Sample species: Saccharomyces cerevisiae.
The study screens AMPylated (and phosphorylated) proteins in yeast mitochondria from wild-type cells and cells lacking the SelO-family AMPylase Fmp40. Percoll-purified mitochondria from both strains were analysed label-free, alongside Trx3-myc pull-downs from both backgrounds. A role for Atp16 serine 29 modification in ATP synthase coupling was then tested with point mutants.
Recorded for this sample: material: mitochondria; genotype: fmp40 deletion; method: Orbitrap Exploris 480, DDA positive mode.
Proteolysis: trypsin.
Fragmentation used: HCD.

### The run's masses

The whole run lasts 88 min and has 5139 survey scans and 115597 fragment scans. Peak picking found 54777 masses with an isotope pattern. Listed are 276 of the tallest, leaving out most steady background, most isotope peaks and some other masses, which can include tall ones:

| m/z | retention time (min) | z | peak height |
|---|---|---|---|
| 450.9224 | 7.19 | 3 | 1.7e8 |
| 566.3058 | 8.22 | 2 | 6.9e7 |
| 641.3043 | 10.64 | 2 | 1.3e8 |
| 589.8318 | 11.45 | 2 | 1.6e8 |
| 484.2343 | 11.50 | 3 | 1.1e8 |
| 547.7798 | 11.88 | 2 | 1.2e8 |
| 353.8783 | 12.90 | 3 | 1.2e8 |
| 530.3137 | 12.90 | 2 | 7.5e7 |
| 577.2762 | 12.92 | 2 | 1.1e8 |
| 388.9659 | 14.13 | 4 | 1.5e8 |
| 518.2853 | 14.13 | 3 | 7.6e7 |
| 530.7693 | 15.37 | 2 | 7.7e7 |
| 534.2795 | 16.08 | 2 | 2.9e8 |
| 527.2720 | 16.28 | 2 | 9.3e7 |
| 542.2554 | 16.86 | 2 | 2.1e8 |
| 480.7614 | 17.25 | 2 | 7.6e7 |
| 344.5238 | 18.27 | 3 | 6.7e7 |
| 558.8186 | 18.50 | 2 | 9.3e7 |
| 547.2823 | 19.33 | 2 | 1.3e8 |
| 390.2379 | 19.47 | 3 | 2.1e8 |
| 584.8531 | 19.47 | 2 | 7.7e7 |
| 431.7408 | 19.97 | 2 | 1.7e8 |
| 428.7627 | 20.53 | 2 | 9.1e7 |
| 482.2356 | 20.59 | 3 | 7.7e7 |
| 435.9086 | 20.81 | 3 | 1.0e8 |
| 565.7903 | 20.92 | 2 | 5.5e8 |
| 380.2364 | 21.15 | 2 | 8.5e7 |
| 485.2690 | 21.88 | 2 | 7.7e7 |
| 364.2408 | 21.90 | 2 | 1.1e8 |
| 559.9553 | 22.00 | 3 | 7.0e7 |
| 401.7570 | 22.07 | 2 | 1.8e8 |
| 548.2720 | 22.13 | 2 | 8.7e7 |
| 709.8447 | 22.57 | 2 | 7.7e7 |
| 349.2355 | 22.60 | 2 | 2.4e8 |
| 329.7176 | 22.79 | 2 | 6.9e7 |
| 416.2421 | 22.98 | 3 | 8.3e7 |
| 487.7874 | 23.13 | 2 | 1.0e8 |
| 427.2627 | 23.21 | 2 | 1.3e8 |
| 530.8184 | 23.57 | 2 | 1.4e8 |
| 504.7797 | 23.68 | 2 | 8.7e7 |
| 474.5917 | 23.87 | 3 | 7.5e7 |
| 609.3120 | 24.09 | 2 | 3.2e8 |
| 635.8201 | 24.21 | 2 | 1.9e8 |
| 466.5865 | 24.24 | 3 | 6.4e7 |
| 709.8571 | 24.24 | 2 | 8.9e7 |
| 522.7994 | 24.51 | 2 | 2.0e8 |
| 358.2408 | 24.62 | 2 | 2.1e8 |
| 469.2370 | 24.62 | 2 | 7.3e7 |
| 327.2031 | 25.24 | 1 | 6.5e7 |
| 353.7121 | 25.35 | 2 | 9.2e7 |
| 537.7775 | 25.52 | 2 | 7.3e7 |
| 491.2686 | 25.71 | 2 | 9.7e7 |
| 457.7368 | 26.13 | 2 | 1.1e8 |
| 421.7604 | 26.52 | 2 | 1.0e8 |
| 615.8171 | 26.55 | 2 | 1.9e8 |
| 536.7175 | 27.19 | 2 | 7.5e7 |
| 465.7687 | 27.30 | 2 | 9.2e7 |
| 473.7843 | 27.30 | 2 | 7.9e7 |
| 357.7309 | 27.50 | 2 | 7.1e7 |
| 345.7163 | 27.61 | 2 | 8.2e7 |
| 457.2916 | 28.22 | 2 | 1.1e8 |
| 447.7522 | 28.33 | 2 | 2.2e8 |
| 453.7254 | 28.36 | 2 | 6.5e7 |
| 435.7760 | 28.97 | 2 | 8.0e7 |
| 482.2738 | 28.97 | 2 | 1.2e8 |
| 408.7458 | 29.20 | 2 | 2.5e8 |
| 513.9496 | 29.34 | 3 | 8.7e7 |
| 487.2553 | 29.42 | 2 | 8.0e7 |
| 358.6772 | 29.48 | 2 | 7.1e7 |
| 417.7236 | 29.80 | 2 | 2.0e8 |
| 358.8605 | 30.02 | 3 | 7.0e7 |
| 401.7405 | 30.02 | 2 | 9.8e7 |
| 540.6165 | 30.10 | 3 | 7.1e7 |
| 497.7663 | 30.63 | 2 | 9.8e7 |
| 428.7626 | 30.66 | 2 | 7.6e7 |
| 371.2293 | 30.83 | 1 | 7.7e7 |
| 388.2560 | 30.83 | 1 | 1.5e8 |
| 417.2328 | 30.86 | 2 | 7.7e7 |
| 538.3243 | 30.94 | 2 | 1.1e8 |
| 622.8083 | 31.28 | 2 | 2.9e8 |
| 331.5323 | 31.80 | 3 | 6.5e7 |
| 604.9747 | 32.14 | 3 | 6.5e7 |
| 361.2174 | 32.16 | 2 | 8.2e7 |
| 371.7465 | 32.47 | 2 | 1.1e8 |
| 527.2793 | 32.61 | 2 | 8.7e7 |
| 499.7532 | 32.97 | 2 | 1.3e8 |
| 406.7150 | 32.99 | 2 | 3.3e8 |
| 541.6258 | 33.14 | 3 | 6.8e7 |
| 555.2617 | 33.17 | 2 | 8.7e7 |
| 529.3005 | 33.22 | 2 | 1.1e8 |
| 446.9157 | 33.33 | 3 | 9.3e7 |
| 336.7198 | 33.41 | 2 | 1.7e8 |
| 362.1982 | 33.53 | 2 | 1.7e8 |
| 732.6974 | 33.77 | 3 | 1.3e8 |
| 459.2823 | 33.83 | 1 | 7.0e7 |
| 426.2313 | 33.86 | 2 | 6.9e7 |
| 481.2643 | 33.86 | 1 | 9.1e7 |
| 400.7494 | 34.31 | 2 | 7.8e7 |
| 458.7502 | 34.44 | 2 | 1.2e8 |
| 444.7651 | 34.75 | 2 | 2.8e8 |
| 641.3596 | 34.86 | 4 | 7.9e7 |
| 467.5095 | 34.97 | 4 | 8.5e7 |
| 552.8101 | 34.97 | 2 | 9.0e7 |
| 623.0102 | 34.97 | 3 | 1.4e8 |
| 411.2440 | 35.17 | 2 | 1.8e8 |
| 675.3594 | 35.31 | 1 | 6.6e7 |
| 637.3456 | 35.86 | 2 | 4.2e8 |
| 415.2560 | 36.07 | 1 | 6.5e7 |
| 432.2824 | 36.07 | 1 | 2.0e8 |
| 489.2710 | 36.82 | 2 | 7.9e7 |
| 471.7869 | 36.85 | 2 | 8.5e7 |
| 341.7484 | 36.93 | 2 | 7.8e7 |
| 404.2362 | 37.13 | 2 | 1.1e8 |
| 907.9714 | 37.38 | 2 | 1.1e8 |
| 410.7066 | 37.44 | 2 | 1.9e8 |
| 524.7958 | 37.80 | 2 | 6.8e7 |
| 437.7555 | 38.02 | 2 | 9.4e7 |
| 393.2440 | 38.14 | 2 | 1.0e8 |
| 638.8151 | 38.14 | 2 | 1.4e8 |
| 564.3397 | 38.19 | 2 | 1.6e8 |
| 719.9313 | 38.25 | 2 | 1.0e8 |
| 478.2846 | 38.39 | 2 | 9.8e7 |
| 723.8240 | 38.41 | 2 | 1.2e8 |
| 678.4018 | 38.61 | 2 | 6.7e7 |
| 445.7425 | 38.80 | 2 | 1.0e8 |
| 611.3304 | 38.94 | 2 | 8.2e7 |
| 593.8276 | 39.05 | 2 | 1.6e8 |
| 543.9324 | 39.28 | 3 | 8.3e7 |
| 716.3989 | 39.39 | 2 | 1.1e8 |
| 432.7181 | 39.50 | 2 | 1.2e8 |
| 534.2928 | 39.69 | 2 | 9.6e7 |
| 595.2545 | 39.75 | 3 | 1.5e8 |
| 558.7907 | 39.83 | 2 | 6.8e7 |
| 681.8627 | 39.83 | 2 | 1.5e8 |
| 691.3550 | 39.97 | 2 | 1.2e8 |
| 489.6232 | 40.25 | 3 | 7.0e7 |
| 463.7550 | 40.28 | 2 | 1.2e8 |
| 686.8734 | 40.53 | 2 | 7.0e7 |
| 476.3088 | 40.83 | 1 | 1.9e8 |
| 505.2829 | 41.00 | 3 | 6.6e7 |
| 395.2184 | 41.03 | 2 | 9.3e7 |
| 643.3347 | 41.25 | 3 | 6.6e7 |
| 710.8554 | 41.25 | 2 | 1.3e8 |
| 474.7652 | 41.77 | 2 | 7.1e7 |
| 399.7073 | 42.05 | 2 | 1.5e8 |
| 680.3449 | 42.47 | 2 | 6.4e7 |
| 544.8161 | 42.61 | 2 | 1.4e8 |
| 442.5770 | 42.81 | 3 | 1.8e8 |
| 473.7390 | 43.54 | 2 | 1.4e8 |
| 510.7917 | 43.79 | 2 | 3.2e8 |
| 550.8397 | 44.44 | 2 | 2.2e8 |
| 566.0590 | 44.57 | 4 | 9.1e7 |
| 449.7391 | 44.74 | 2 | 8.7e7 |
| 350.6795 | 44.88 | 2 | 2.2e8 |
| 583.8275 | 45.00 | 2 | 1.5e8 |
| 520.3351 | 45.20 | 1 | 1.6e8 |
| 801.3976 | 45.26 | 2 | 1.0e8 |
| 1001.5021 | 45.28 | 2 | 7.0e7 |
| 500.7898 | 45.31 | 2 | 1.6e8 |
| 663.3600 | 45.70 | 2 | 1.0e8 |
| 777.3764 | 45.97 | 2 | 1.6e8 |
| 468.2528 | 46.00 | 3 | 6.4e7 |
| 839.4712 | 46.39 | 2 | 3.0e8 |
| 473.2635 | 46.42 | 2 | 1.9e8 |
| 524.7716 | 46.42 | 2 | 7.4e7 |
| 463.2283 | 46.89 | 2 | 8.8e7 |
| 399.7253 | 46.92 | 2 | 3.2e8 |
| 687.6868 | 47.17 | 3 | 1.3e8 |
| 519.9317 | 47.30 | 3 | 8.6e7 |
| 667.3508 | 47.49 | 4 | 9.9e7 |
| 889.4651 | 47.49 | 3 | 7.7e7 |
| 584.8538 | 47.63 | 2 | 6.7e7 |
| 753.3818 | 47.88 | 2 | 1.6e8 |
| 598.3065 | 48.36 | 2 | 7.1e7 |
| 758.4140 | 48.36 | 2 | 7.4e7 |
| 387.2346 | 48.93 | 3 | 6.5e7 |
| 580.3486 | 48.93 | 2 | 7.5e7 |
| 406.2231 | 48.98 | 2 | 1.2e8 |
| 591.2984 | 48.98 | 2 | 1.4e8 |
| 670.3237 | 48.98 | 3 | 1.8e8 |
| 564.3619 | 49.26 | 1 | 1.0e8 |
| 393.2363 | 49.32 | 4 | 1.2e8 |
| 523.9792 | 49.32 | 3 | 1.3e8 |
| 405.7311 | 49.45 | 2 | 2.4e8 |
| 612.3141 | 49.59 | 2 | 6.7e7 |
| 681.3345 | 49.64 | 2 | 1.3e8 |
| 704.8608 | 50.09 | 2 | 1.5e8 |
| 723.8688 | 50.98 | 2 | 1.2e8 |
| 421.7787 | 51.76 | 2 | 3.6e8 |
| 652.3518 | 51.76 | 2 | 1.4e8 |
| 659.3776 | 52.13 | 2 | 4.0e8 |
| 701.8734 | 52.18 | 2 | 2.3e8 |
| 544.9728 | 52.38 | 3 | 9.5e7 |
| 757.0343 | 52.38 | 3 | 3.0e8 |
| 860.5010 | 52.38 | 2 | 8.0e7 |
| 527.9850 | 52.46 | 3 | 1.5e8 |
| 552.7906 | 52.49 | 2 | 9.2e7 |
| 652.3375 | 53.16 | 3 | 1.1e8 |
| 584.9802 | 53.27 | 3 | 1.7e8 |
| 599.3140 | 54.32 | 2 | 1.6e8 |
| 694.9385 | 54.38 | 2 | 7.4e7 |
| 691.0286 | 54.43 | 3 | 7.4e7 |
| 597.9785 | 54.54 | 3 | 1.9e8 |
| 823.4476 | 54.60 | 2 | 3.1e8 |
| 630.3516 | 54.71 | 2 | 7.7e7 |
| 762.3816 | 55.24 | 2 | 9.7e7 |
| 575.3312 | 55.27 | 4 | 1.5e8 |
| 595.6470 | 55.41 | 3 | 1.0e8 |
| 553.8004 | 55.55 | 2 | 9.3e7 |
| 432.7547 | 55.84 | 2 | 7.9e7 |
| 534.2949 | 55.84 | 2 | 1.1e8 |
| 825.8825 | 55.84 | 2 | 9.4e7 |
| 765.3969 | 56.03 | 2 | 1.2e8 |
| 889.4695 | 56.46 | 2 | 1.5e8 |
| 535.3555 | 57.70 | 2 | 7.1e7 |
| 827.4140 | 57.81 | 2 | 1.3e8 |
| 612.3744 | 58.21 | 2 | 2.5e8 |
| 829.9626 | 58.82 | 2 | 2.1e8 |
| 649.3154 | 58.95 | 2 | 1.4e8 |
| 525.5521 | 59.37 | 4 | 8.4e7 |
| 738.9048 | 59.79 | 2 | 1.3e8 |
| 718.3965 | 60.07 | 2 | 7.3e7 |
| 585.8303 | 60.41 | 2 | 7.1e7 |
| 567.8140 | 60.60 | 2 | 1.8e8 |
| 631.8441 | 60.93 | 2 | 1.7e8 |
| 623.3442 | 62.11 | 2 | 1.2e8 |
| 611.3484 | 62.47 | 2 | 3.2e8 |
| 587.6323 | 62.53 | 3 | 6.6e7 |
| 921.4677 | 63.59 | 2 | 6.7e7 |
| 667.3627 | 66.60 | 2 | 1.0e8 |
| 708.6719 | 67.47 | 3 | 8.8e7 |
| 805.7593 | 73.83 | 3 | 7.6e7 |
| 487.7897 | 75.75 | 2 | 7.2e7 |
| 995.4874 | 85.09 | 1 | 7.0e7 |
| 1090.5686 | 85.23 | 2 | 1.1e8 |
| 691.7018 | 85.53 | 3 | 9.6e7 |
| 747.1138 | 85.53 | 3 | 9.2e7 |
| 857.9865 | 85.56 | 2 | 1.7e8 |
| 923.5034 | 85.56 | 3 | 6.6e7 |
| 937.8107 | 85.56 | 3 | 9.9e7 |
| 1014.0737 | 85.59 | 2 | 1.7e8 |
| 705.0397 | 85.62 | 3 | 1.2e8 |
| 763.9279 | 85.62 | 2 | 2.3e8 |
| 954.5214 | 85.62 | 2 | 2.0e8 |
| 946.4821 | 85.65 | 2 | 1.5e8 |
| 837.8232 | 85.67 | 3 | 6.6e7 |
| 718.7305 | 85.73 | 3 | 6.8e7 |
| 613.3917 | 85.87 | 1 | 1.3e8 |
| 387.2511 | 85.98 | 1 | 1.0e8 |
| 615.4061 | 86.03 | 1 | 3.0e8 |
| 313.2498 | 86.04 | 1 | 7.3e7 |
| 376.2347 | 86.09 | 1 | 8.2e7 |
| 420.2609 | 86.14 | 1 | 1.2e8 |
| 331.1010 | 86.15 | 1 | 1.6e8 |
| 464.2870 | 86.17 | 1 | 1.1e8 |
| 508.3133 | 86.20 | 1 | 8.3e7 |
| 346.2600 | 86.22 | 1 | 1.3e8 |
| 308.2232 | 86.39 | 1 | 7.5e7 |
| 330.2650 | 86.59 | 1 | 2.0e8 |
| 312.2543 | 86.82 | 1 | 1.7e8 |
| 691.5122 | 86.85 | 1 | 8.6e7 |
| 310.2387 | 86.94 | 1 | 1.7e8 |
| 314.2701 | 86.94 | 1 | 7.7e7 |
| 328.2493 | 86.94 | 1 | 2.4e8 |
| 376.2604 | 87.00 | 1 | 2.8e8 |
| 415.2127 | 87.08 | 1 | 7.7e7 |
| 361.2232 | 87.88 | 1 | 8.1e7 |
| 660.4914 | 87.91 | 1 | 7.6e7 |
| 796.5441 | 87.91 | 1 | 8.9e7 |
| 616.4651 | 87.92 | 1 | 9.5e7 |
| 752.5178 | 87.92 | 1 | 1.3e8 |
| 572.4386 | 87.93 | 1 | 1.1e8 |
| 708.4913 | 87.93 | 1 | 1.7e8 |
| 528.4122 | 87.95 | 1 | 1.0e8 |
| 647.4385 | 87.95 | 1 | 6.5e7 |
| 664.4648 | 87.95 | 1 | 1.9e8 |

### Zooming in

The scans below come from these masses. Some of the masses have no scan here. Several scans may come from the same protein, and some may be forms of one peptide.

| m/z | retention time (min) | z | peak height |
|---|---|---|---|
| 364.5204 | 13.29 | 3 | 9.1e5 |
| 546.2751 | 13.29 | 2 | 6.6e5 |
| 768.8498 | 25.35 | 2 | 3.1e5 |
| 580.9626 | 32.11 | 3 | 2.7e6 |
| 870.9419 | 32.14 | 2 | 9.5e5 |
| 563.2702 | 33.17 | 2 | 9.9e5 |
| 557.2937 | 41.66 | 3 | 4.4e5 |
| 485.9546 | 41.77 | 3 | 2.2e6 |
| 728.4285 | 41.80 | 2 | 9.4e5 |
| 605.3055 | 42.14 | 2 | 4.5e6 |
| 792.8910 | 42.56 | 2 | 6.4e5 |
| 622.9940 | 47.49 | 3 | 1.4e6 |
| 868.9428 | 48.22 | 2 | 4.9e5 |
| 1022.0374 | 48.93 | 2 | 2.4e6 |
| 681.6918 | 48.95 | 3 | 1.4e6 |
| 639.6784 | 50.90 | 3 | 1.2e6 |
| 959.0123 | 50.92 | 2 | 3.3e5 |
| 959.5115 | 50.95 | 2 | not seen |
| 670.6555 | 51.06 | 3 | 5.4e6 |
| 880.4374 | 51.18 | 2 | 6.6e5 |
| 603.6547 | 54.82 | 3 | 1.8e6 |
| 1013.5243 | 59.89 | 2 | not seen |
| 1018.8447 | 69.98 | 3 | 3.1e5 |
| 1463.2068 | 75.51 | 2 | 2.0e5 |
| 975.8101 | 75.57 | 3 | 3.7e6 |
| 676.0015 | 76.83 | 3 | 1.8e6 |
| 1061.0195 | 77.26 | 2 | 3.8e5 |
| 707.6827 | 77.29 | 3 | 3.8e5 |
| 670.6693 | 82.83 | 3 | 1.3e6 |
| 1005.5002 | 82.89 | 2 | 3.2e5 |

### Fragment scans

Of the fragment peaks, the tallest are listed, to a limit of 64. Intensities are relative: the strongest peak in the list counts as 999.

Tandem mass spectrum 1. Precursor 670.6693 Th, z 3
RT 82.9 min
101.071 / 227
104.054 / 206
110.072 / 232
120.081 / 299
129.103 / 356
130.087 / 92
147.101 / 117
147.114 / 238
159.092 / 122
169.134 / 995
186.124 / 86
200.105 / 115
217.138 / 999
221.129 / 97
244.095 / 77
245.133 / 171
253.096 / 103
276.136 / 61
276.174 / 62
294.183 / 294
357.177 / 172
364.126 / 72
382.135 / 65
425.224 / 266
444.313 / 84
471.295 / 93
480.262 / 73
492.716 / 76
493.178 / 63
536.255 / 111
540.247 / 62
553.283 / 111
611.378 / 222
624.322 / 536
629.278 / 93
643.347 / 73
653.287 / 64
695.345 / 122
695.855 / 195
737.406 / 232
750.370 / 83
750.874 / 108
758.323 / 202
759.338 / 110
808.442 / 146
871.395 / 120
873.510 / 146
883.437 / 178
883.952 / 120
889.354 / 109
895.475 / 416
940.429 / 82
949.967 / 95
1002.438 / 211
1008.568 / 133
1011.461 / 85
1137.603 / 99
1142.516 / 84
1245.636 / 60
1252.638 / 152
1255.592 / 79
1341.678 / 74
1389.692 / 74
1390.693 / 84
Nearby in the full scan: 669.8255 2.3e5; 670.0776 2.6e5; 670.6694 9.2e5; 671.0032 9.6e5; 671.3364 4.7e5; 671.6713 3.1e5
Interpretation: IMTFQHDEISAIAQMFK, 0.99
Peak identities: 147.11: y1 | 294.18: y2 | 425.22: y3 | 553.28: y4 | 624.32: y5 | 737.41: y6 | 808.44: y7 | 895.48: y8 | 1008.57: y9 | 1137.60: y10 | 1252.64: y11 | 1389.69: y12 | 695.35: y12 2+ | 883.44: y15 2+ | 245.13: b2 | 1002.44: b8 | 129.10: y1-H2O | 130.09: y1-NH3 | 276.17: y2-H2O | 536.26: y4-NH3 | 750.37: y13-H2O 2+ | 492.72: b8-H2O 2+ | 1255.59: b11-H2O | 217.14: a2 | 200.11: int(AQ) | 253.10: int(HD) | 276.14: int(FQ) | 364.13: int(HDE-H2O) | 382.14: int(HDE) | 101.07: immonium Q | 104.05: immonium M | 110.07: immonium H | 120.08: immonium F | 750.87: y13-H2O 2+ iso1 | 1390.69: y12 iso1

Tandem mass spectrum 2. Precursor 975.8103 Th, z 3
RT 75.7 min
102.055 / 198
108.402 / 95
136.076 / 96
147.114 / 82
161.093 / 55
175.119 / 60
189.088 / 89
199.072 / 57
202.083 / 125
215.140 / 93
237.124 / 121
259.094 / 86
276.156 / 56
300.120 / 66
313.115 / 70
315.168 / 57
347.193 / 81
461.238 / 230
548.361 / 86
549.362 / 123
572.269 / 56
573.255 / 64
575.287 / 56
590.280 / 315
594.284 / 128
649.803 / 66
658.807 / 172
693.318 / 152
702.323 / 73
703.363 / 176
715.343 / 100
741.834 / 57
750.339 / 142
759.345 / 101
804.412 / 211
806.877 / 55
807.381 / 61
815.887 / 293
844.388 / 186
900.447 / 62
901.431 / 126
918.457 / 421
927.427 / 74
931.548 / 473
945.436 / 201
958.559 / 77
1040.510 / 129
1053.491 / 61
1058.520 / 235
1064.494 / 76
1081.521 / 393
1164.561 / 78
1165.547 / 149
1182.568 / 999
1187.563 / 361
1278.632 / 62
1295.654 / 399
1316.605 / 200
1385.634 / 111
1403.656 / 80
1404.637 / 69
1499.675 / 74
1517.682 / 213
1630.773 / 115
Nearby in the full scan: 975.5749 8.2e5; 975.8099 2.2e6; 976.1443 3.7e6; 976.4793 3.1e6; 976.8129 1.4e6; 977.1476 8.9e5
Interpretation: TSEFLHETLEESNLITYNTIENAEK, 0.99
Peak identities: 147.11: y1 | 276.16: y2 | 347.19: y3 | 461.24: y4 | 590.28: y5 | 703.36: y6 | 804.41: y7 | 918.46: y8 | 1081.52: y9 | 1182.57: y10 | 1295.65: y11 | 189.09: b2 | 715.34: b6 | 844.39: b7 | 945.44: b8 | 1058.52: b9 | 1187.56: b10 | 594.28: b10 2+ | 1316.61: b11 | 658.81: b11 2+ | 702.32: b12 2+ | 1517.68: b13 | 759.35: b13 2+ | 1630.77: b14 | 815.89: b14 2+ | 572.27: y5-H2O | 573.26: y5-NH3 | 900.45: y8-H2O | 901.43: y8-NH3 | 1064.49: y9-NH3 | 1164.56: y10-H2O | 1165.55: y10-NH3 | 1278.63: y11-NH3 | 300.12: b3-H2O | 927.43: b8-H2O | 1040.51: b9-H2O | 649.80: b11-H2O 2+ | 1385.63: b12-H2O | 693.32: b12-H2O 2+ | 1499.68: b13-H2O | 750.34: b13-H2O 2+ | 806.88: b14-H2O 2+ | 807.38: b14-NH3 2+ | 161.09: a2 | 202.08: int(SN) | 215.14: int(TL) | 259.09: int(EE) | 315.17: int(SNL) | 102.06: immonium E | 136.08: immonium Y

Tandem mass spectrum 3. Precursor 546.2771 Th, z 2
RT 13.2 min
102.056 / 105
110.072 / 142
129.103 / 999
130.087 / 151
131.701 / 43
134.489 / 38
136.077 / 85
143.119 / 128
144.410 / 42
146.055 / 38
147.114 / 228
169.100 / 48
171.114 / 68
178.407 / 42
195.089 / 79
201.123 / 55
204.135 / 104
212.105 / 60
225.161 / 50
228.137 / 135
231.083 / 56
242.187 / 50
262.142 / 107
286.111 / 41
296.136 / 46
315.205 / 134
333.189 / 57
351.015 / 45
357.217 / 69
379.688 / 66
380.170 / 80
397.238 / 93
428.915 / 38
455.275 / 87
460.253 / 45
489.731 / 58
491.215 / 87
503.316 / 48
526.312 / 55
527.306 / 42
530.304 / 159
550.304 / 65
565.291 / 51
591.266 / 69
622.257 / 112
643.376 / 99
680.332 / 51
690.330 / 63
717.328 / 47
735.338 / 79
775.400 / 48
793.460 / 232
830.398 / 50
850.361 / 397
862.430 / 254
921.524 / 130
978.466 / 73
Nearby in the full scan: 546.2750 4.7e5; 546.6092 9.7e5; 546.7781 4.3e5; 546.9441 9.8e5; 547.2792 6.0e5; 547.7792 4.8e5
Interpretation: LKDIMNDDK, 0.99
Peak identities: 147.11: y1 | 262.14: y2 | 491.22: y4 | 622.26: y5 | 735.34: y6 | 850.36: y7 | 978.47: y8 | 489.73: y8 2+ | 242.19: b2 | 357.22: b3 | 830.40: b7 | 129.10: y1-H2O | 130.09: y1-NH3 | 717.33: y6-H2O | 225.16: b2-NH3
Likely also present: GHGQPNVGTM[+15.9949]LGSAPAK, charge 3, m/z 546.61; its peaks: 195.09: b2 | 315.21: y3 | 380.17: b4 | 591.27: b6 | 643.38: y7

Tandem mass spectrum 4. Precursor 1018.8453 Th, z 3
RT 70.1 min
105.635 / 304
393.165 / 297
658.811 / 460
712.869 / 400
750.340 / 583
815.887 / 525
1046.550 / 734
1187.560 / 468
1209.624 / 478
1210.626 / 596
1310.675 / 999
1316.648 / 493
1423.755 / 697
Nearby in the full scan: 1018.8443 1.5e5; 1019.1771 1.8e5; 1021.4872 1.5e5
Interpretation: TSEFLHETLEESNLITYNTIENAEKK at M+1, 0.60; alternatively something else, 0.40
Peak identities: 1046.55: y9 | 1209.62: y10 | 1310.68: y11 | 1423.76: y12 | 1187.56: b10 | 658.81: b11 2+ | 815.89: b14 2+ | 750.34: b13-H2O 2+ | 1316.65: b23-H2O 2+ | 1210.63: y10 iso1

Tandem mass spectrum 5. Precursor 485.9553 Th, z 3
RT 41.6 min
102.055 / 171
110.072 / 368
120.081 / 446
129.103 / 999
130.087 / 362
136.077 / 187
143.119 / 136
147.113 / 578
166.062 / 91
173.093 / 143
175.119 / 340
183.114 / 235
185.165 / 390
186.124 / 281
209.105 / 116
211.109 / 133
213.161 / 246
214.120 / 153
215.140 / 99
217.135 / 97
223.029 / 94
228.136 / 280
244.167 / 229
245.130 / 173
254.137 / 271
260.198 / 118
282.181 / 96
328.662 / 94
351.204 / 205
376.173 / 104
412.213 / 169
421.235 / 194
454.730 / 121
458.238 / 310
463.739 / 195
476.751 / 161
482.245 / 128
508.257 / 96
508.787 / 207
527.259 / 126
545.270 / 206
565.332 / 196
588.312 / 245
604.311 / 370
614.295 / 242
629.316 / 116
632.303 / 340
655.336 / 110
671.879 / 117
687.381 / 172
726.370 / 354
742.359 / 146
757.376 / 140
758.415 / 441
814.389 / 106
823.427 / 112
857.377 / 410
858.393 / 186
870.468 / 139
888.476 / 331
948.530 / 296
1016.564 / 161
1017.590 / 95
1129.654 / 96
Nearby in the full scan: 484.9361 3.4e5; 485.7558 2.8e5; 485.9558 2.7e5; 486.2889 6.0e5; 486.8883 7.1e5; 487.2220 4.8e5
Interpretation: LNVLKEQEELIK, 0.99
Peak identities: 147.11: y1 | 260.20: y2 | 888.48: y7 | 1016.56: y8 | 508.79: y8 2+ | 1129.65: y9 | 565.33: y9 2+ | 671.88: y11 2+ | 228.14: b2 | 129.10: y1-H2O | 130.09: y1-NH3 | 870.47: y7-H2O | 211.11: b2-NH3 | 102.06: immonium E
Likely also present: RVSDSSPPFMFGK, charge 3, m/z 485.58; its peaks: 351.20: y3 | 458.24: b4 | 482.25: y4 | 545.27: b5 | 629.32: y5 | 632.30: b6 | 726.37: y6 | 823.43: y7

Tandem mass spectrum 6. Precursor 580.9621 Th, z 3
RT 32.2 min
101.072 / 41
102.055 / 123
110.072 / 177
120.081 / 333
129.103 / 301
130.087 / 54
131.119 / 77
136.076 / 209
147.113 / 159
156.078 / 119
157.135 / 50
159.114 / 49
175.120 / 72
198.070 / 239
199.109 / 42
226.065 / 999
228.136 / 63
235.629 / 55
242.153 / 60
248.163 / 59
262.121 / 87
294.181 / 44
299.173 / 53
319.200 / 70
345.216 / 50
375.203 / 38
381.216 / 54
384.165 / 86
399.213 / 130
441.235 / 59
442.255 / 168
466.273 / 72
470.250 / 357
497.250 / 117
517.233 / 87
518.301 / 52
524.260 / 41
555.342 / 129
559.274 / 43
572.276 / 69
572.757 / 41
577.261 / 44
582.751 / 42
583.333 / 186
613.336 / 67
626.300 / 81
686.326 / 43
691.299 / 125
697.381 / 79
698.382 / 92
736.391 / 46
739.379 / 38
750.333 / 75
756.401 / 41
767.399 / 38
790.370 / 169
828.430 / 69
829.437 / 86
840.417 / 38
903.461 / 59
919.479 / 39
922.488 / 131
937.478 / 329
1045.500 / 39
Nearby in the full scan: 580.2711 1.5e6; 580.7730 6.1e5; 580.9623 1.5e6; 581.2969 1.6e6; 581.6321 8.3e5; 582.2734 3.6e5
Interpretation: RQNAINSENTFFATK, 0.99
Peak identities: 147.11: y1 | 248.16: y2 | 319.20: y3 | 466.27: y4 | 613.34: y5 | 828.43: y7 | 399.21: b3 | 470.25: b4 | 235.63: b4 2+ | 583.33: b5 | 697.38: b6 | 129.10: y1-H2O | 130.09: y1-NH3 | 442.26: a4 | 555.34: a5 | 299.17: int(NAI) | 101.07: immonium Q | 102.06: immonium E | 120.08: immonium F

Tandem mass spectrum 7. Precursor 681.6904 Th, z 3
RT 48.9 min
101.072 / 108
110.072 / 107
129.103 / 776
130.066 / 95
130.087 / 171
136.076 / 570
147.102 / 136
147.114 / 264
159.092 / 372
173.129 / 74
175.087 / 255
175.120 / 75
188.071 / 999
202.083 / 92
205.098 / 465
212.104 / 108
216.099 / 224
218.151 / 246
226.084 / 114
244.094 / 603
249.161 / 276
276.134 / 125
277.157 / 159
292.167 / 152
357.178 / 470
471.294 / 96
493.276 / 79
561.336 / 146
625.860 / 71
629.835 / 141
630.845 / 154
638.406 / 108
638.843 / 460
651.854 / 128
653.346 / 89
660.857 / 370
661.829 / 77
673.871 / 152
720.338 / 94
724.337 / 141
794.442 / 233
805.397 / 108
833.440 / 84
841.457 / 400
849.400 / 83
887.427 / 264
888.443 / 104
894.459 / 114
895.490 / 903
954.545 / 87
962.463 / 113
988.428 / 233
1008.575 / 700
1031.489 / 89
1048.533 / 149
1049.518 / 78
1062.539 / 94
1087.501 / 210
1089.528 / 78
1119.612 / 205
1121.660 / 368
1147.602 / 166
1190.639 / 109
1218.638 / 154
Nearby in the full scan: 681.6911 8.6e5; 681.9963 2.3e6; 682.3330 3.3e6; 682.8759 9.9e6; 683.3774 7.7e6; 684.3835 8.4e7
Interpretation: QQSITVIPNSGLSEEEIAK, 0.60; alternatively something else, 0.40
Peak identities: 147.11: y1 | 218.15: y2 | 805.40: y7 | 1062.54: y10 | 129.10: y1-H2O | 130.09: y1-NH3 | 841.46: y16-H2O 2+ | 101.07: a1

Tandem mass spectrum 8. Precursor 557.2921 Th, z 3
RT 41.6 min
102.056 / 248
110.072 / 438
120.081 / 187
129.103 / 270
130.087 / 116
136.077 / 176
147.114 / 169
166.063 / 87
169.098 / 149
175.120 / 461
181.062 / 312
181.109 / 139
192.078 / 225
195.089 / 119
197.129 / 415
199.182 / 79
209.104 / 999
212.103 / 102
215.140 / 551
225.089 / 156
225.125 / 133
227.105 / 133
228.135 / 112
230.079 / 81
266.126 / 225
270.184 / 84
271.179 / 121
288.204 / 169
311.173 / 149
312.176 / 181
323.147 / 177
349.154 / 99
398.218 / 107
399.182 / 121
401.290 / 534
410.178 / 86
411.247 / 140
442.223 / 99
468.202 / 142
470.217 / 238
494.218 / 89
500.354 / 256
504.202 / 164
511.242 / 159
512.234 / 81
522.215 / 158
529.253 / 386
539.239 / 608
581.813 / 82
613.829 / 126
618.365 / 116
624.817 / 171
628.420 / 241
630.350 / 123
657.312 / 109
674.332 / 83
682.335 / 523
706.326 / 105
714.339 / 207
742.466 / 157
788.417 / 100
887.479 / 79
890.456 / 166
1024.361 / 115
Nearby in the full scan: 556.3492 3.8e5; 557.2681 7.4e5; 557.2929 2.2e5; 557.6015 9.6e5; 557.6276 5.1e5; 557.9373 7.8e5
Interpretation: INDTPELVNLYHNK, 0.90
Peak identities: 147.11: y1 | 398.22: y3 | 788.42: y6 | 887.48: y7 | 613.83: y10 2+ | 228.14: b2 | 129.10: y1-H2O | 130.09: y1-NH3 | 102.06: immonium E | 110.07: immonium H | 136.08: immonium Y

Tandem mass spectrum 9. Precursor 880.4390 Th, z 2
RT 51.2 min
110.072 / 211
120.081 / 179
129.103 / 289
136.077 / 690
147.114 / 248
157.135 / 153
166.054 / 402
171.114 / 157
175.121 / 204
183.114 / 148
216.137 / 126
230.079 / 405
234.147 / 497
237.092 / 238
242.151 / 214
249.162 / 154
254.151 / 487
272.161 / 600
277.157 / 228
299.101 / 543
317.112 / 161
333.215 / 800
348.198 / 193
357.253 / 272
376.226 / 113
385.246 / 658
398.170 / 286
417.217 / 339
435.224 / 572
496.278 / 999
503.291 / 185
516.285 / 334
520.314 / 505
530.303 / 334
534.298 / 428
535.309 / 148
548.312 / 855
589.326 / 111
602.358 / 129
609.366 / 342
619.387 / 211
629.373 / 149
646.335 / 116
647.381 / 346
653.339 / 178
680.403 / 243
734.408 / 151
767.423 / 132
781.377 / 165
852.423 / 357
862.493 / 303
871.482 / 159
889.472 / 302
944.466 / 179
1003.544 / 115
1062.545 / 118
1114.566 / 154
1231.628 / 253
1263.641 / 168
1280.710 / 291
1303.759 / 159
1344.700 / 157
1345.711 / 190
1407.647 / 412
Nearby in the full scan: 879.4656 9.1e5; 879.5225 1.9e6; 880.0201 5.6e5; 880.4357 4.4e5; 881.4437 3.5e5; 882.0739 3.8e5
Interpretation: NDSVLDNLSRPQLAAM[+15.9949], 0.99
Peak identities: 166.05: y1 | 237.09: y2 | 646.34: y6 | 889.47: y8 | 1231.63: y11 | 1344.70: y12 | 230.08: b2 | 317.11: b3 | 1114.57: b10 | 1280.71: y12-CH4SO | 299.10: b3-H2O | 398.17: b4-H2O | 1345.71: y12 iso1

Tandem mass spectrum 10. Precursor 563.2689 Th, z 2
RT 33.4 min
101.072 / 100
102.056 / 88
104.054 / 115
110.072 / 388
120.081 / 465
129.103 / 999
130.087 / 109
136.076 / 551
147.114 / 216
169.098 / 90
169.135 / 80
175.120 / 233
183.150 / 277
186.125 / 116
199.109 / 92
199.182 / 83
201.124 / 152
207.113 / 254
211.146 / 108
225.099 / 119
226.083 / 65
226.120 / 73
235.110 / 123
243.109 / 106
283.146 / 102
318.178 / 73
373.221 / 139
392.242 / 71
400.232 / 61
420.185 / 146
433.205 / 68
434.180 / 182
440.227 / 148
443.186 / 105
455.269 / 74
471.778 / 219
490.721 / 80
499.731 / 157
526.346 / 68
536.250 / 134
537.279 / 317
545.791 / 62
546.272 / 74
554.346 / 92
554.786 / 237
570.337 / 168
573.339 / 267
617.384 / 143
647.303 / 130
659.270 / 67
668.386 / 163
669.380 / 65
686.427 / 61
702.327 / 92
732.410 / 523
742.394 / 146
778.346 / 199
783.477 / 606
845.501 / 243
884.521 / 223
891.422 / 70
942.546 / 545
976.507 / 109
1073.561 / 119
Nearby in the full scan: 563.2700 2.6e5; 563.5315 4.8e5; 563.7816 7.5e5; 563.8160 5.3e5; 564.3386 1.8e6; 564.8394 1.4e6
Interpretation: YAIMDVN[+0.9840]GNK, 0.90
Peak identities: 147.11: y1 | 318.18: y3 | 433.21: y4 | 647.30: y6 | 778.35: y7 | 891.42: y8 | 235.11: b2 | 129.10: y1-H2O | 130.09: y1-NH3 | 207.11: a2 | 104.05: immonium M | 136.08: immonium Y

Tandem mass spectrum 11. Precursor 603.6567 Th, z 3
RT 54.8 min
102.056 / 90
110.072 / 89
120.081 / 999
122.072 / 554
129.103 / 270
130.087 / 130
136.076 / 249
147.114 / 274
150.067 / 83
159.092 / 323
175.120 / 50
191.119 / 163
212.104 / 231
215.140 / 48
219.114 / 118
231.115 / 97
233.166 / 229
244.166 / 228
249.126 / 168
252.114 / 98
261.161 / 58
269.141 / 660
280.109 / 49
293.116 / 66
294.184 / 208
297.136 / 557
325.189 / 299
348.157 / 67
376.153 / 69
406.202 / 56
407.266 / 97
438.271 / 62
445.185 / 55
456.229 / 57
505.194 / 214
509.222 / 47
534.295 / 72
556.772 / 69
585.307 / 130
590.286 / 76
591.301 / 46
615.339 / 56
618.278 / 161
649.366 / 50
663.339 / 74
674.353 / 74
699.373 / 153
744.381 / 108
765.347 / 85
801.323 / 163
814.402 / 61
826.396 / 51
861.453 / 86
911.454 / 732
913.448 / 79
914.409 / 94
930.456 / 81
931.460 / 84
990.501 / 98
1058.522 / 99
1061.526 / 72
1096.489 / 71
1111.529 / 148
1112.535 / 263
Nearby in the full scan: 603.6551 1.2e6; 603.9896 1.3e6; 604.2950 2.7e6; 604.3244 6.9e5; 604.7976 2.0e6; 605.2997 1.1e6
Interpretation: LFPNLLPSTYESGKDK, 0.90
Peak identities: 147.11: y1 | 534.30: y5 | 663.34: y6 | 826.40: y7 | 1111.53: y10 | 261.16: b2 | 129.10: y1-H2O | 130.09: y1-NH3 | 233.17: a2 | 325.19: int(PNL) | 438.27: int(PNLL) | 102.06: immonium E | 120.08: immonium F | 136.08: immonium Y

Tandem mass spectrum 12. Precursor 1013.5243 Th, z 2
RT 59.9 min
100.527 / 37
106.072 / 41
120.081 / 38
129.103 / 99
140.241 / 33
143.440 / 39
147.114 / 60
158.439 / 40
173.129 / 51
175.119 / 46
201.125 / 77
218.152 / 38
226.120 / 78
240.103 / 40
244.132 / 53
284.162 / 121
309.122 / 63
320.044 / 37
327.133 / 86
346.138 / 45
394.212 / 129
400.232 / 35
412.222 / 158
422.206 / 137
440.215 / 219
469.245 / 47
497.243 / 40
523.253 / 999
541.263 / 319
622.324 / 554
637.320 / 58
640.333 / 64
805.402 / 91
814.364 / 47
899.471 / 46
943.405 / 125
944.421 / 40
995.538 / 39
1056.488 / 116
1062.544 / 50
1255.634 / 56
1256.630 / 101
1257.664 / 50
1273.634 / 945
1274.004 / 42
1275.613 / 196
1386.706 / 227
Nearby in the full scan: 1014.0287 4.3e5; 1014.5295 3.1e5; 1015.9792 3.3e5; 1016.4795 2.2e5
Interpretation: [-17.0265]-QQSITVIPNSGLSEEEIAK, 0.99
Peak identities: 147.11: y1 | 218.15: y2 | 805.40: y7 | 1062.54: y10 | 1273.63: y12 | 637.32: y12 2+ | 1386.71: y13 | 240.10: b2 | 327.13: b3 | 440.22: b4 | 541.26: b5 | 640.33: b6 | 129.10: y1-H2O | 201.13: y2-NH3 | 1255.63: y12-H2O | 1256.63: y12-NH3 | 309.12: b3-H2O | 422.21: b4-H2O | 523.25: b5-H2O | 622.32: b6-H2O | 412.22: a4 | 469.25: int(PNSGL)

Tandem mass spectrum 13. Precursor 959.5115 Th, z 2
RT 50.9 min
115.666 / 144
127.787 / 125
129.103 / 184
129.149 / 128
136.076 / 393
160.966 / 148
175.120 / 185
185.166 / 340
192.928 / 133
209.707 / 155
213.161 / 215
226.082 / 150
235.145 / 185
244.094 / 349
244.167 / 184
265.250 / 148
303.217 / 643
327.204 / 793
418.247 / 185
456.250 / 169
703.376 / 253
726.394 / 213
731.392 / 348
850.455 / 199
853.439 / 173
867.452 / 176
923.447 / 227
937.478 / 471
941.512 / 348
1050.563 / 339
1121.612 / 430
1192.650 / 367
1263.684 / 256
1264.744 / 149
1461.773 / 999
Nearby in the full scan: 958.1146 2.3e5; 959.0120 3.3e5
Interpretation: VINEPTAAALSFGIDDKR at M+1, 0.99
Peak identities: 175.12: y1 | 303.22: y2 | 418.25: y3 | 703.38: y6 | 850.46: y7 | 937.48: y8 | 1050.56: y9 | 1121.61: y10 | 1192.65: y11 | 1263.68: y12 | 1461.77: y14 | 731.39: y14 2+ | 213.16: b2 | 327.20: b3 | 456.25: b4 | 867.45: b9 | 185.17: a2 | 226.08: int(NE-H2O) | 244.09: int(NE)

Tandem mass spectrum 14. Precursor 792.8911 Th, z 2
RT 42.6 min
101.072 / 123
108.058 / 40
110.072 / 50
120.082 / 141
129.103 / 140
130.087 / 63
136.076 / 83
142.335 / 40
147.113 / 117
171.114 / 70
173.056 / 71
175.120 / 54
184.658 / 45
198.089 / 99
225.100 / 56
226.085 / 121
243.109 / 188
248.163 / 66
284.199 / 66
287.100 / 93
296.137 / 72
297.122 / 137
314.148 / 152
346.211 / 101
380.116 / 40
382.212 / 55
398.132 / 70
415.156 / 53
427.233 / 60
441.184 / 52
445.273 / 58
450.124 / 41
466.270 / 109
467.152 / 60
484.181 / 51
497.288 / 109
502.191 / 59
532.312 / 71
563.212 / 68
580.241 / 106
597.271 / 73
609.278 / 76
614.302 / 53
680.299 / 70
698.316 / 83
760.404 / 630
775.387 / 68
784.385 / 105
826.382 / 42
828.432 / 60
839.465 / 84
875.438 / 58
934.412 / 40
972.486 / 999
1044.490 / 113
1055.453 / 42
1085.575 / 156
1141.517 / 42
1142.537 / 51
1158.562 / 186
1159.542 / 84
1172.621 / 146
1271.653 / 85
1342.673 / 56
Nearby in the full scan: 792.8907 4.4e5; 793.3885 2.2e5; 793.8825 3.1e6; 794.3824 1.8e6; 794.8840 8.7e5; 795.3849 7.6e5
Compared with scan 6, this peptide measures about 156.10 Da lighter. Recurring here: that scan's y1, y2, y4 and y7. Shifted by that mass: that scan's b3 to 243.11 (b2 here), b4 to 314.15 (b3 here), b5 to 427.23 (b4 here).
Interpretation: QNAINSENTFFATK, 0.99
Peak identities: 147.11: y1 | 248.16: y2 | 466.27: y4 | 828.43: y7 | 1158.56: y10 | 1342.67: y12 | 243.11: b2 | 314.15: b3 | 427.23: b4 | 129.10: y1-H2O | 130.09: y1-NH3 | 1141.52: y10-NH3 | 225.10: b2-H2O | 226.09: b2-NH3 | 296.14: b3-H2O | 297.12: b3-NH3 | 101.07: a1 | 784.39: parent-NH3 2+ | 120.08: immonium F
Likely also present: DGNQSLPDPMSVAQK, charge 2, m/z 793.88; its peaks: 173.06: b2 | 287.10: b3 | 346.21: y3 | 502.19: b5 | 532.31: y5 | 760.40: y7 | 875.44: y8 | 972.49: y9 | 1055.45: b10 | 1085.58: y10

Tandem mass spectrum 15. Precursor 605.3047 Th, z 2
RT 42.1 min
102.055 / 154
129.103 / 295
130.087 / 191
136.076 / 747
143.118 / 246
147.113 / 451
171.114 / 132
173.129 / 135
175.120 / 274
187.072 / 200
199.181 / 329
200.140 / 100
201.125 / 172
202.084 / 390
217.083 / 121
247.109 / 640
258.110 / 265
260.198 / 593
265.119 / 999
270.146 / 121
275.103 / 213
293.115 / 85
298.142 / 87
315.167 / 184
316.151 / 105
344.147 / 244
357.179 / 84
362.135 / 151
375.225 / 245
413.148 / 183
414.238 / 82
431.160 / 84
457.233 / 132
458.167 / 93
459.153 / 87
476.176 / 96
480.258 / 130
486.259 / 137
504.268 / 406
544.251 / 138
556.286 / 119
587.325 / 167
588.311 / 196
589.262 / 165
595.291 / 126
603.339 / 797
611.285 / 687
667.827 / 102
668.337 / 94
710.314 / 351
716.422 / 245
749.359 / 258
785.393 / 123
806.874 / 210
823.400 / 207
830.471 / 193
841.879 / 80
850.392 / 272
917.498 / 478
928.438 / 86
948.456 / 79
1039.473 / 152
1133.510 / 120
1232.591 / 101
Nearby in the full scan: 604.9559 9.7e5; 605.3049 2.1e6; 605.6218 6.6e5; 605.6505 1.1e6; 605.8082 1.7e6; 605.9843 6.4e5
Interpretation: EYSNIVEDIK, 0.99
Peak identities: 147.11: y1 | 260.20: y2 | 375.23: y3 | 504.27: y4 | 603.34: y5 | 716.42: y6 | 830.47: y7 | 917.50: y8 | 293.12: b2 | 129.10: y1-H2O | 130.09: y1-NH3 | 486.26: y4-H2O | 275.10: b2-H2O | 362.14: b3-H2O | 476.18: b4-H2O | 589.26: b5-H2O | 102.06: a1 | 265.12: a2 | 202.08: int(SN) | 315.17: int(SNI) | 344.15: int(VED) | 414.24: int(SNIV) | 457.23: int(IVED) | 136.08: immonium Y

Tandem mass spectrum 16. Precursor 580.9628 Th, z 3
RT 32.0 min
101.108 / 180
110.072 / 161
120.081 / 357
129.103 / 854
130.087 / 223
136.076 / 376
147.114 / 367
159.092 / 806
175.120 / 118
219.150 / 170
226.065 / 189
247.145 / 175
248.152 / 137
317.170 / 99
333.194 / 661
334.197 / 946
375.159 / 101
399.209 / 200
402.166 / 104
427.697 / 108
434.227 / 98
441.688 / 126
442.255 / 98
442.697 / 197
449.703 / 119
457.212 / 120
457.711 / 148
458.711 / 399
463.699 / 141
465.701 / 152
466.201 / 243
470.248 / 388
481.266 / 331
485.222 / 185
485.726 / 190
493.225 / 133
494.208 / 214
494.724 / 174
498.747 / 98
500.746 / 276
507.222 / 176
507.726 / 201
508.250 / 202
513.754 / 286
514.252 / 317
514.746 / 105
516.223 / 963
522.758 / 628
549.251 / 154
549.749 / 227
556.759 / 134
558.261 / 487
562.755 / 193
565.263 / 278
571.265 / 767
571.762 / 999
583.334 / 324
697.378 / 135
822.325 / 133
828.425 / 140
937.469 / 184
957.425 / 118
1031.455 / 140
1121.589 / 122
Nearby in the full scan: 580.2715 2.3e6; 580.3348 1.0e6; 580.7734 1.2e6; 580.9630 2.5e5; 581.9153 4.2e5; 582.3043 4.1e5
Same precursor as scan 6 and at about the same time. Recurring here: scan 6's b3, b4, b5, b6, y1 and y7.
Interpretation: RQNAINSENTFFATK, 0.99
Peak identities: 147.11: y1 | 828.43: y7 | 522.76: y9 2+ | 399.21: b3 | 470.25: b4 | 583.33: b5 | 697.38: b6 | 514.25: b9 2+ | 129.10: y1-H2O | 130.09: y1-NH3 | 513.75: y9-H2O 2+ | 571.27: y10-NH3 2+ | 442.26: a4 | 101.11: immonium K | 120.08: immonium F | 571.76: y10-NH3 2+ iso1

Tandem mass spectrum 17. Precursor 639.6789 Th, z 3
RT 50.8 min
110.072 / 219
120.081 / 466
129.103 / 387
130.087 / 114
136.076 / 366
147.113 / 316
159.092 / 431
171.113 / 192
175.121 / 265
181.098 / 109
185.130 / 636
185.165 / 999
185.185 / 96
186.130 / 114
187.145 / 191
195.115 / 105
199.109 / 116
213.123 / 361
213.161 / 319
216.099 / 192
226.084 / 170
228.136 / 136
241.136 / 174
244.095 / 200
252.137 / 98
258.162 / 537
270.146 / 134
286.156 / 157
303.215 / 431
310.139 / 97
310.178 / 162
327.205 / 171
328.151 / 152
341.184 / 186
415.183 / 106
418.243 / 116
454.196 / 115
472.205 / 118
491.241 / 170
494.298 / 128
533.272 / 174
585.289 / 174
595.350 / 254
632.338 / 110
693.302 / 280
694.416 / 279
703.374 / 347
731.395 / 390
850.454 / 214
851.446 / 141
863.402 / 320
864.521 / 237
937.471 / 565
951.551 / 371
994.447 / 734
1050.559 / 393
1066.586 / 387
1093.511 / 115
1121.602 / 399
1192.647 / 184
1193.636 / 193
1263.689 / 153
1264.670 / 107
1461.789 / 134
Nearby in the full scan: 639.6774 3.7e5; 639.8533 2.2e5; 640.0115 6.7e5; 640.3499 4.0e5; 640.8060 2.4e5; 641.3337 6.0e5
Interpretation: VINEPTAAALSFGIDDKR, 0.99
Peak identities: 175.12: y1 | 303.22: y2 | 418.24: y3 | 533.27: y4 | 703.37: y6 | 850.45: y7 | 937.47: y8 | 1050.56: y9 | 1121.60: y10 | 1192.65: y11 | 1263.69: y12 | 632.34: y12 2+ | 1461.79: y14 | 731.40: y14 2+ | 213.16: b2 | 327.21: b3 | 310.18: b3-NH3 | 185.17: a2 | 252.14: int(PTA-H2O) | 270.15: int(PTA) | 310.14: int(EPT-H2O) | 328.15: int(EPT) | 341.18: int(PTAA) | 120.08: immonium F

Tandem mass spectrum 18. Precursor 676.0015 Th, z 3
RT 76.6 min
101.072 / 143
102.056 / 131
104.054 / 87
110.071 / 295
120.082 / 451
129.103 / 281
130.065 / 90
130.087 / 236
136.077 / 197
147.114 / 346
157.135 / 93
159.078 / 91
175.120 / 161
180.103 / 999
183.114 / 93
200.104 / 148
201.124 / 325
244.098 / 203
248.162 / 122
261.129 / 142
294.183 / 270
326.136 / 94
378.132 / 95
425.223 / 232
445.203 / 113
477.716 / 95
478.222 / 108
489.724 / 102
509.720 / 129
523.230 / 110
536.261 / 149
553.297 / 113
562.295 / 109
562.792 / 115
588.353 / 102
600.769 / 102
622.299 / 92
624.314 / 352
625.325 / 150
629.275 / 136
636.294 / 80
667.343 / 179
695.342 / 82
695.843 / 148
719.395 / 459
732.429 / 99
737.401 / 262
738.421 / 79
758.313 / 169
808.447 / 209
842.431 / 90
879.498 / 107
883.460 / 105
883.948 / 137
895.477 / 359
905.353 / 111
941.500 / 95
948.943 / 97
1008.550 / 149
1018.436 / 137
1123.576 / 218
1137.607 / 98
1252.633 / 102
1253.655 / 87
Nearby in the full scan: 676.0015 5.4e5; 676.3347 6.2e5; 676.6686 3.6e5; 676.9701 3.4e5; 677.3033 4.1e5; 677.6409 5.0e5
Compared with scan 1, this peptide measures about 16.00 Da heavier. Recurring here: that scan's y5, y6, y7, y8, y9, y10, y11 and y12 2+. Shifted by that mass: that scan's b2 to 261.13, b8 to 1018.44.
Interpretation: IM[+15.9949]TFQHDEISAIAQMFK, 0.99
Peak identities: 147.11: y1 | 294.18: y2 | 425.22: y3 | 624.31: y5 | 737.40: y6 | 808.45: y7 | 895.48: y8 | 1008.55: y9 | 1137.61: y10 | 1252.63: y11 | 695.34: y12 2+ | 261.13: b2 | 445.20: b7 2+ | 1018.44: b8 | 509.72: b8 2+ | 129.10: y1-H2O | 130.09: y1-NH3 | 536.26: y4-NH3 | 600.77: b10-H2O 2+ | 636.29: b11-H2O 2+ | 101.07: immonium Q | 102.06: immonium E | 104.05: immonium M | 110.07: immonium H | 120.08: immonium F

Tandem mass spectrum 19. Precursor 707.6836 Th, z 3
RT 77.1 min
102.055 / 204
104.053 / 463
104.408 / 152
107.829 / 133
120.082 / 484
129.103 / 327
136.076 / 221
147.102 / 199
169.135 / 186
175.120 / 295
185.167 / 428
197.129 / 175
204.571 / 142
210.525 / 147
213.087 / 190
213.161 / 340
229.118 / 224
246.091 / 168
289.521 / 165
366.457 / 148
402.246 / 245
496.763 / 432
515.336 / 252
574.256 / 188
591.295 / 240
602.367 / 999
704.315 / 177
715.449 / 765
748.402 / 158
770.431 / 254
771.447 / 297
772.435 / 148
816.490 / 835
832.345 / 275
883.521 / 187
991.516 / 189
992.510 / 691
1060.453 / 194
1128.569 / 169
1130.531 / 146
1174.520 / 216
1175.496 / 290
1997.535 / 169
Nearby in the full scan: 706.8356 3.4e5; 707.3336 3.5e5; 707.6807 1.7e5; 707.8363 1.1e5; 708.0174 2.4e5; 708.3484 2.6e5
Interpretation: VPM[+15.9949]TEEELDNMTLSLINR, 0.98
Peak identities: 175.12: y1 | 402.25: y3 | 515.34: y4 | 602.37: y5 | 715.45: y6 | 816.49: y7 | 197.13: b2 | 574.26: b5 | 832.35: b7 | 1060.45: b9 | 169.14: a2 | 102.06: immonium E | 104.05: immonium M

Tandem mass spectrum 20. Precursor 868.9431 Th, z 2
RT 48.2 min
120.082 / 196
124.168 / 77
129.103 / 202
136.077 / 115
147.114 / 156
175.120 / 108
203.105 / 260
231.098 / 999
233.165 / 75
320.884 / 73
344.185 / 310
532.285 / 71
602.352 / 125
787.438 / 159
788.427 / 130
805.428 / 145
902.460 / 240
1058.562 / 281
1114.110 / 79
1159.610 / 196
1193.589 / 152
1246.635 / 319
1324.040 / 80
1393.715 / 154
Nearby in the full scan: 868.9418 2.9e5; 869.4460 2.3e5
Interpretation: TEIFSTGVDGQAGVDIK, 0.99
Peak identities: 147.11: y1 | 602.35: y6 | 787.44: y8 | 902.46: y9 | 1058.56: y11 | 1159.61: y12 | 1246.64: y13 | 1393.72: y14 | 231.10: b2 | 344.19: b3 | 129.10: y1-H2O | 203.11: a2 | 120.08: immonium F

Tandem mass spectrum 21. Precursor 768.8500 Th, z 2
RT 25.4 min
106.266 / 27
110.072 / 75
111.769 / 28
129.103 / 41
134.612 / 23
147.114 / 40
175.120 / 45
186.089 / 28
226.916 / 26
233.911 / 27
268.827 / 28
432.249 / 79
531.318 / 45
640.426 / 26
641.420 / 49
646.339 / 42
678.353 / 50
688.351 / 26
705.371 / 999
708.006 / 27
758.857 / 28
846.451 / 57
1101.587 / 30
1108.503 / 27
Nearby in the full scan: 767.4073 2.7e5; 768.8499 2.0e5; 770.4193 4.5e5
Interpretation: ANENDM[+15.9949]SIDVN[+0.9840]GIK, 0.90
Peak identities: 147.11: y1 | 432.25: y4 | 531.32: y5 | 646.34: y6 | 186.09: b2 | 129.10: y1-H2O

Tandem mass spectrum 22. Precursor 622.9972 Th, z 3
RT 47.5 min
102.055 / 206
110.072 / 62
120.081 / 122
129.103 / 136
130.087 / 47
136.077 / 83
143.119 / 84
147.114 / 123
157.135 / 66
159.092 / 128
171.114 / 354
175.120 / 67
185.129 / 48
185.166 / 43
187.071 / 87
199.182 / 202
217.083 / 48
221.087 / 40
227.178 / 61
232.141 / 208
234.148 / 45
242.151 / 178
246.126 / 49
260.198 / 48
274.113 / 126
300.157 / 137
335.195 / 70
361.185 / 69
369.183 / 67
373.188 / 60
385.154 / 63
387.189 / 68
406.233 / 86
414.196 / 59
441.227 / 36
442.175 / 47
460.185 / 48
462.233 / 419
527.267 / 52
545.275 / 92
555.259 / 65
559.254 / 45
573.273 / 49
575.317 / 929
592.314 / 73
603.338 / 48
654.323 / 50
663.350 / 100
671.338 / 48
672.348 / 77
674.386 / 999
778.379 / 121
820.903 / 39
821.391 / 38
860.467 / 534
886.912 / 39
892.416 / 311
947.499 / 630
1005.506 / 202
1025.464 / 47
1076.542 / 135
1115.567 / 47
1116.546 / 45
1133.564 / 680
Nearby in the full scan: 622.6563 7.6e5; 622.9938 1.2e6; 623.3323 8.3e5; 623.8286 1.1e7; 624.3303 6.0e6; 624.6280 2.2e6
Compared with scan 15, this peptide measures about 657.37 Da heavier. Shared peaks include that scan's y1, y2 and y5.
Interpretation: LISSEKEYSNIVEDIK, 0.90
Peak identities: 147.11: y1 | 260.20: y2 | 603.34: y5 | 820.90: y14 2+ | 227.18: b2 | 129.10: y1-H2O | 130.09: y1-NH3 | 199.18: a2 | 102.06: immonium E | 136.08: immonium Y
Likely also present: IGESWVITEGR, charge 2, m/z 623.83; its peaks: 171.11: b2 | 175.12: y1 | 232.14: y2 | 300.16: b3 | 361.19: y3 | 387.19: b4 | 462.23: y4 | 573.27: b5 | 575.32: y5 | 674.39: y6 | 860.47: y7 | 947.50: y8 | 1076.54: y9 | 1133.56: y10

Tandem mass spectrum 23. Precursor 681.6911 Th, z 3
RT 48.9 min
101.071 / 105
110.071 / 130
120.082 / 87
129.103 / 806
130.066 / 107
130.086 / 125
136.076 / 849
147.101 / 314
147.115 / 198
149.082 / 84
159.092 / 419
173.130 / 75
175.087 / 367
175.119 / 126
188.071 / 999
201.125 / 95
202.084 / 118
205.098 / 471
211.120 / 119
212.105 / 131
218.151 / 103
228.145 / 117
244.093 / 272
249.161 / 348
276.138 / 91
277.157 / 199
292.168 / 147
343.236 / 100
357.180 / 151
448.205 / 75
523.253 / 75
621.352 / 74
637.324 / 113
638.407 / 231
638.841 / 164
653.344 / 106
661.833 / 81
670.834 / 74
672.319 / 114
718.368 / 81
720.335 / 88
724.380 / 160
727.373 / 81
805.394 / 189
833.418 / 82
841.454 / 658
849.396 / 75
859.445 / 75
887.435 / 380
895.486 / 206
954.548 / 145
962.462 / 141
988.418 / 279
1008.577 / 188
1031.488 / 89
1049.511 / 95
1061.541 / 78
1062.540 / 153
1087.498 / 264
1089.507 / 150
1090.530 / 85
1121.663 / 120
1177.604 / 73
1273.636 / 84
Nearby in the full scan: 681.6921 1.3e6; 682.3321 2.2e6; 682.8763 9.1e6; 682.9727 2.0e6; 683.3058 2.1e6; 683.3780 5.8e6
Compared with scan 12, this peptide measures about 17.02 Da heavier. Shared peaks include scan 12's y1, y2, y7, y10, y12 and y12 2+.
Interpretation: QQSITVIPNSGLSEEEIAK, 0.90
Peak identities: 147.12: y1 | 218.15: y2 | 718.37: y6 | 805.39: y7 | 1062.54: y10 | 1273.64: y12 | 637.32: y12 2+ | 129.10: y1-H2O | 130.09: y1-NH3 | 201.13: y2-NH3 | 841.45: y16-H2O 2+ | 101.07: a1

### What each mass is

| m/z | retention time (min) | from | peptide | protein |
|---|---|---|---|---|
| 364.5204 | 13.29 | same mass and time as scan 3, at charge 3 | LKDIMNDDK | MDM38 |
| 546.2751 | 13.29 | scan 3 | LKDIMNDDK | MDM38 |
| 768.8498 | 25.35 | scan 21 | ANENDM[+15.9949]SIDVN[+0.9840]GIK | SSQ1 |
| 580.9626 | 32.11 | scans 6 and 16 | RQNAINSENTFFATK | SSQ1 |
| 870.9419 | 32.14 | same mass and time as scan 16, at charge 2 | RQNAINSENTFFATK | SSQ1 |
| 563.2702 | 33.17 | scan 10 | YAIMDVN[+0.9840]GNK | AIM25 |
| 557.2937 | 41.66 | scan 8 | INDTPELVNLYHNK | MRX6 |
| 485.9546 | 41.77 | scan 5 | LNVLKEQEELIK | MDM38 |
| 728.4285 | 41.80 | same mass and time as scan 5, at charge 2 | LNVLKEQEELIK | MDM38 |
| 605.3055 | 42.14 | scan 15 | EYSNIVEDIK | SSQ1 |
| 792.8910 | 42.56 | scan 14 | QNAINSENTFFATK | SSQ1 |
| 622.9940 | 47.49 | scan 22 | LISSEKEYSNIVEDIK | SSQ1 |
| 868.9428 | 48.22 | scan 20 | TEIFSTGVDGQAGVDIK | SSQ1 |
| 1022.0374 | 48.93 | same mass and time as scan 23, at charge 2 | QQSITVIPNSGLSEEEIAK | SSQ1 |
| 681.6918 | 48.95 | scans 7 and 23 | QQSITVIPNSGLSEEEIAK | SSQ1 |
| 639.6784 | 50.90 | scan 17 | VINEPTAAALSFGIDDKR | SSQ1 |
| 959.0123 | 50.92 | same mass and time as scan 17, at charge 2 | VINEPTAAALSFGIDDKR | SSQ1 |
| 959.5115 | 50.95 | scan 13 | VINEPTAAALSFGIDDKR at M+1 | SSQ1 |
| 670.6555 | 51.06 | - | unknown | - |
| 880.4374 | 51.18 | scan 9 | NDSVLDNLSRPQLAAM[+15.9949] | MDM38 |
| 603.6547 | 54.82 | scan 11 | LFPNLLPSTYESGKDK | MDM38 |
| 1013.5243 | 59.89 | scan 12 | [-17.0265]-QQSITVIPNSGLSEEEIAK | SSQ1 |
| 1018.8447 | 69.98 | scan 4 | TSEFLHETLEESNLITYNTIENAEKK at M+1 (uncertain) | MDM38, if the peptide is right |
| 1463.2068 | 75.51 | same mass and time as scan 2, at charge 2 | TSEFLHETLEESNLITYNTIENAEK | MDM38 |
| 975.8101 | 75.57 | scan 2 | TSEFLHETLEESNLITYNTIENAEK | MDM38 |
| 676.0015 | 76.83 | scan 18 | IM[+15.9949]TFQHDEISAIAQMFK | MDM38 |
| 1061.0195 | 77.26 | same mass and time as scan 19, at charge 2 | VPM[+15.9949]TEEELDNMTLSLINR | SSQ1 |
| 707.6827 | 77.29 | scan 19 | VPM[+15.9949]TEEELDNMTLSLINR | SSQ1 |
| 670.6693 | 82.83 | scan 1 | IMTFQHDEISAIAQMFK | MDM38 |
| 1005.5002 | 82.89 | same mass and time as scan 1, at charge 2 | IMTFQHDEISAIAQMFK | MDM38 |

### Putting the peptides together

- Scans 1, 2, 3, 5, 9, 11 and 18: 6 peptides of Mitochondrial distribution and morphology protein 38 (MDM38, Q08179). These scans cover residues 161-176, 190-214, 233-265, 288-296 and 515-526 of its 573 residues. Scan 4 may belong here too.
- Scans 6, 12, 13, 14, 15, 16, 17, 19, 20, 21, 22 and 23: 9 peptides of Iron-sulfur cluster biogenesis chaperone, mitochondrial (SSQ1, Q05931). These scans cover residues 94-108, 208-225, 334-351, 459-475, 532-550, 592-607 and 618-631 of its 657 residues. Scan 7 may belong here too.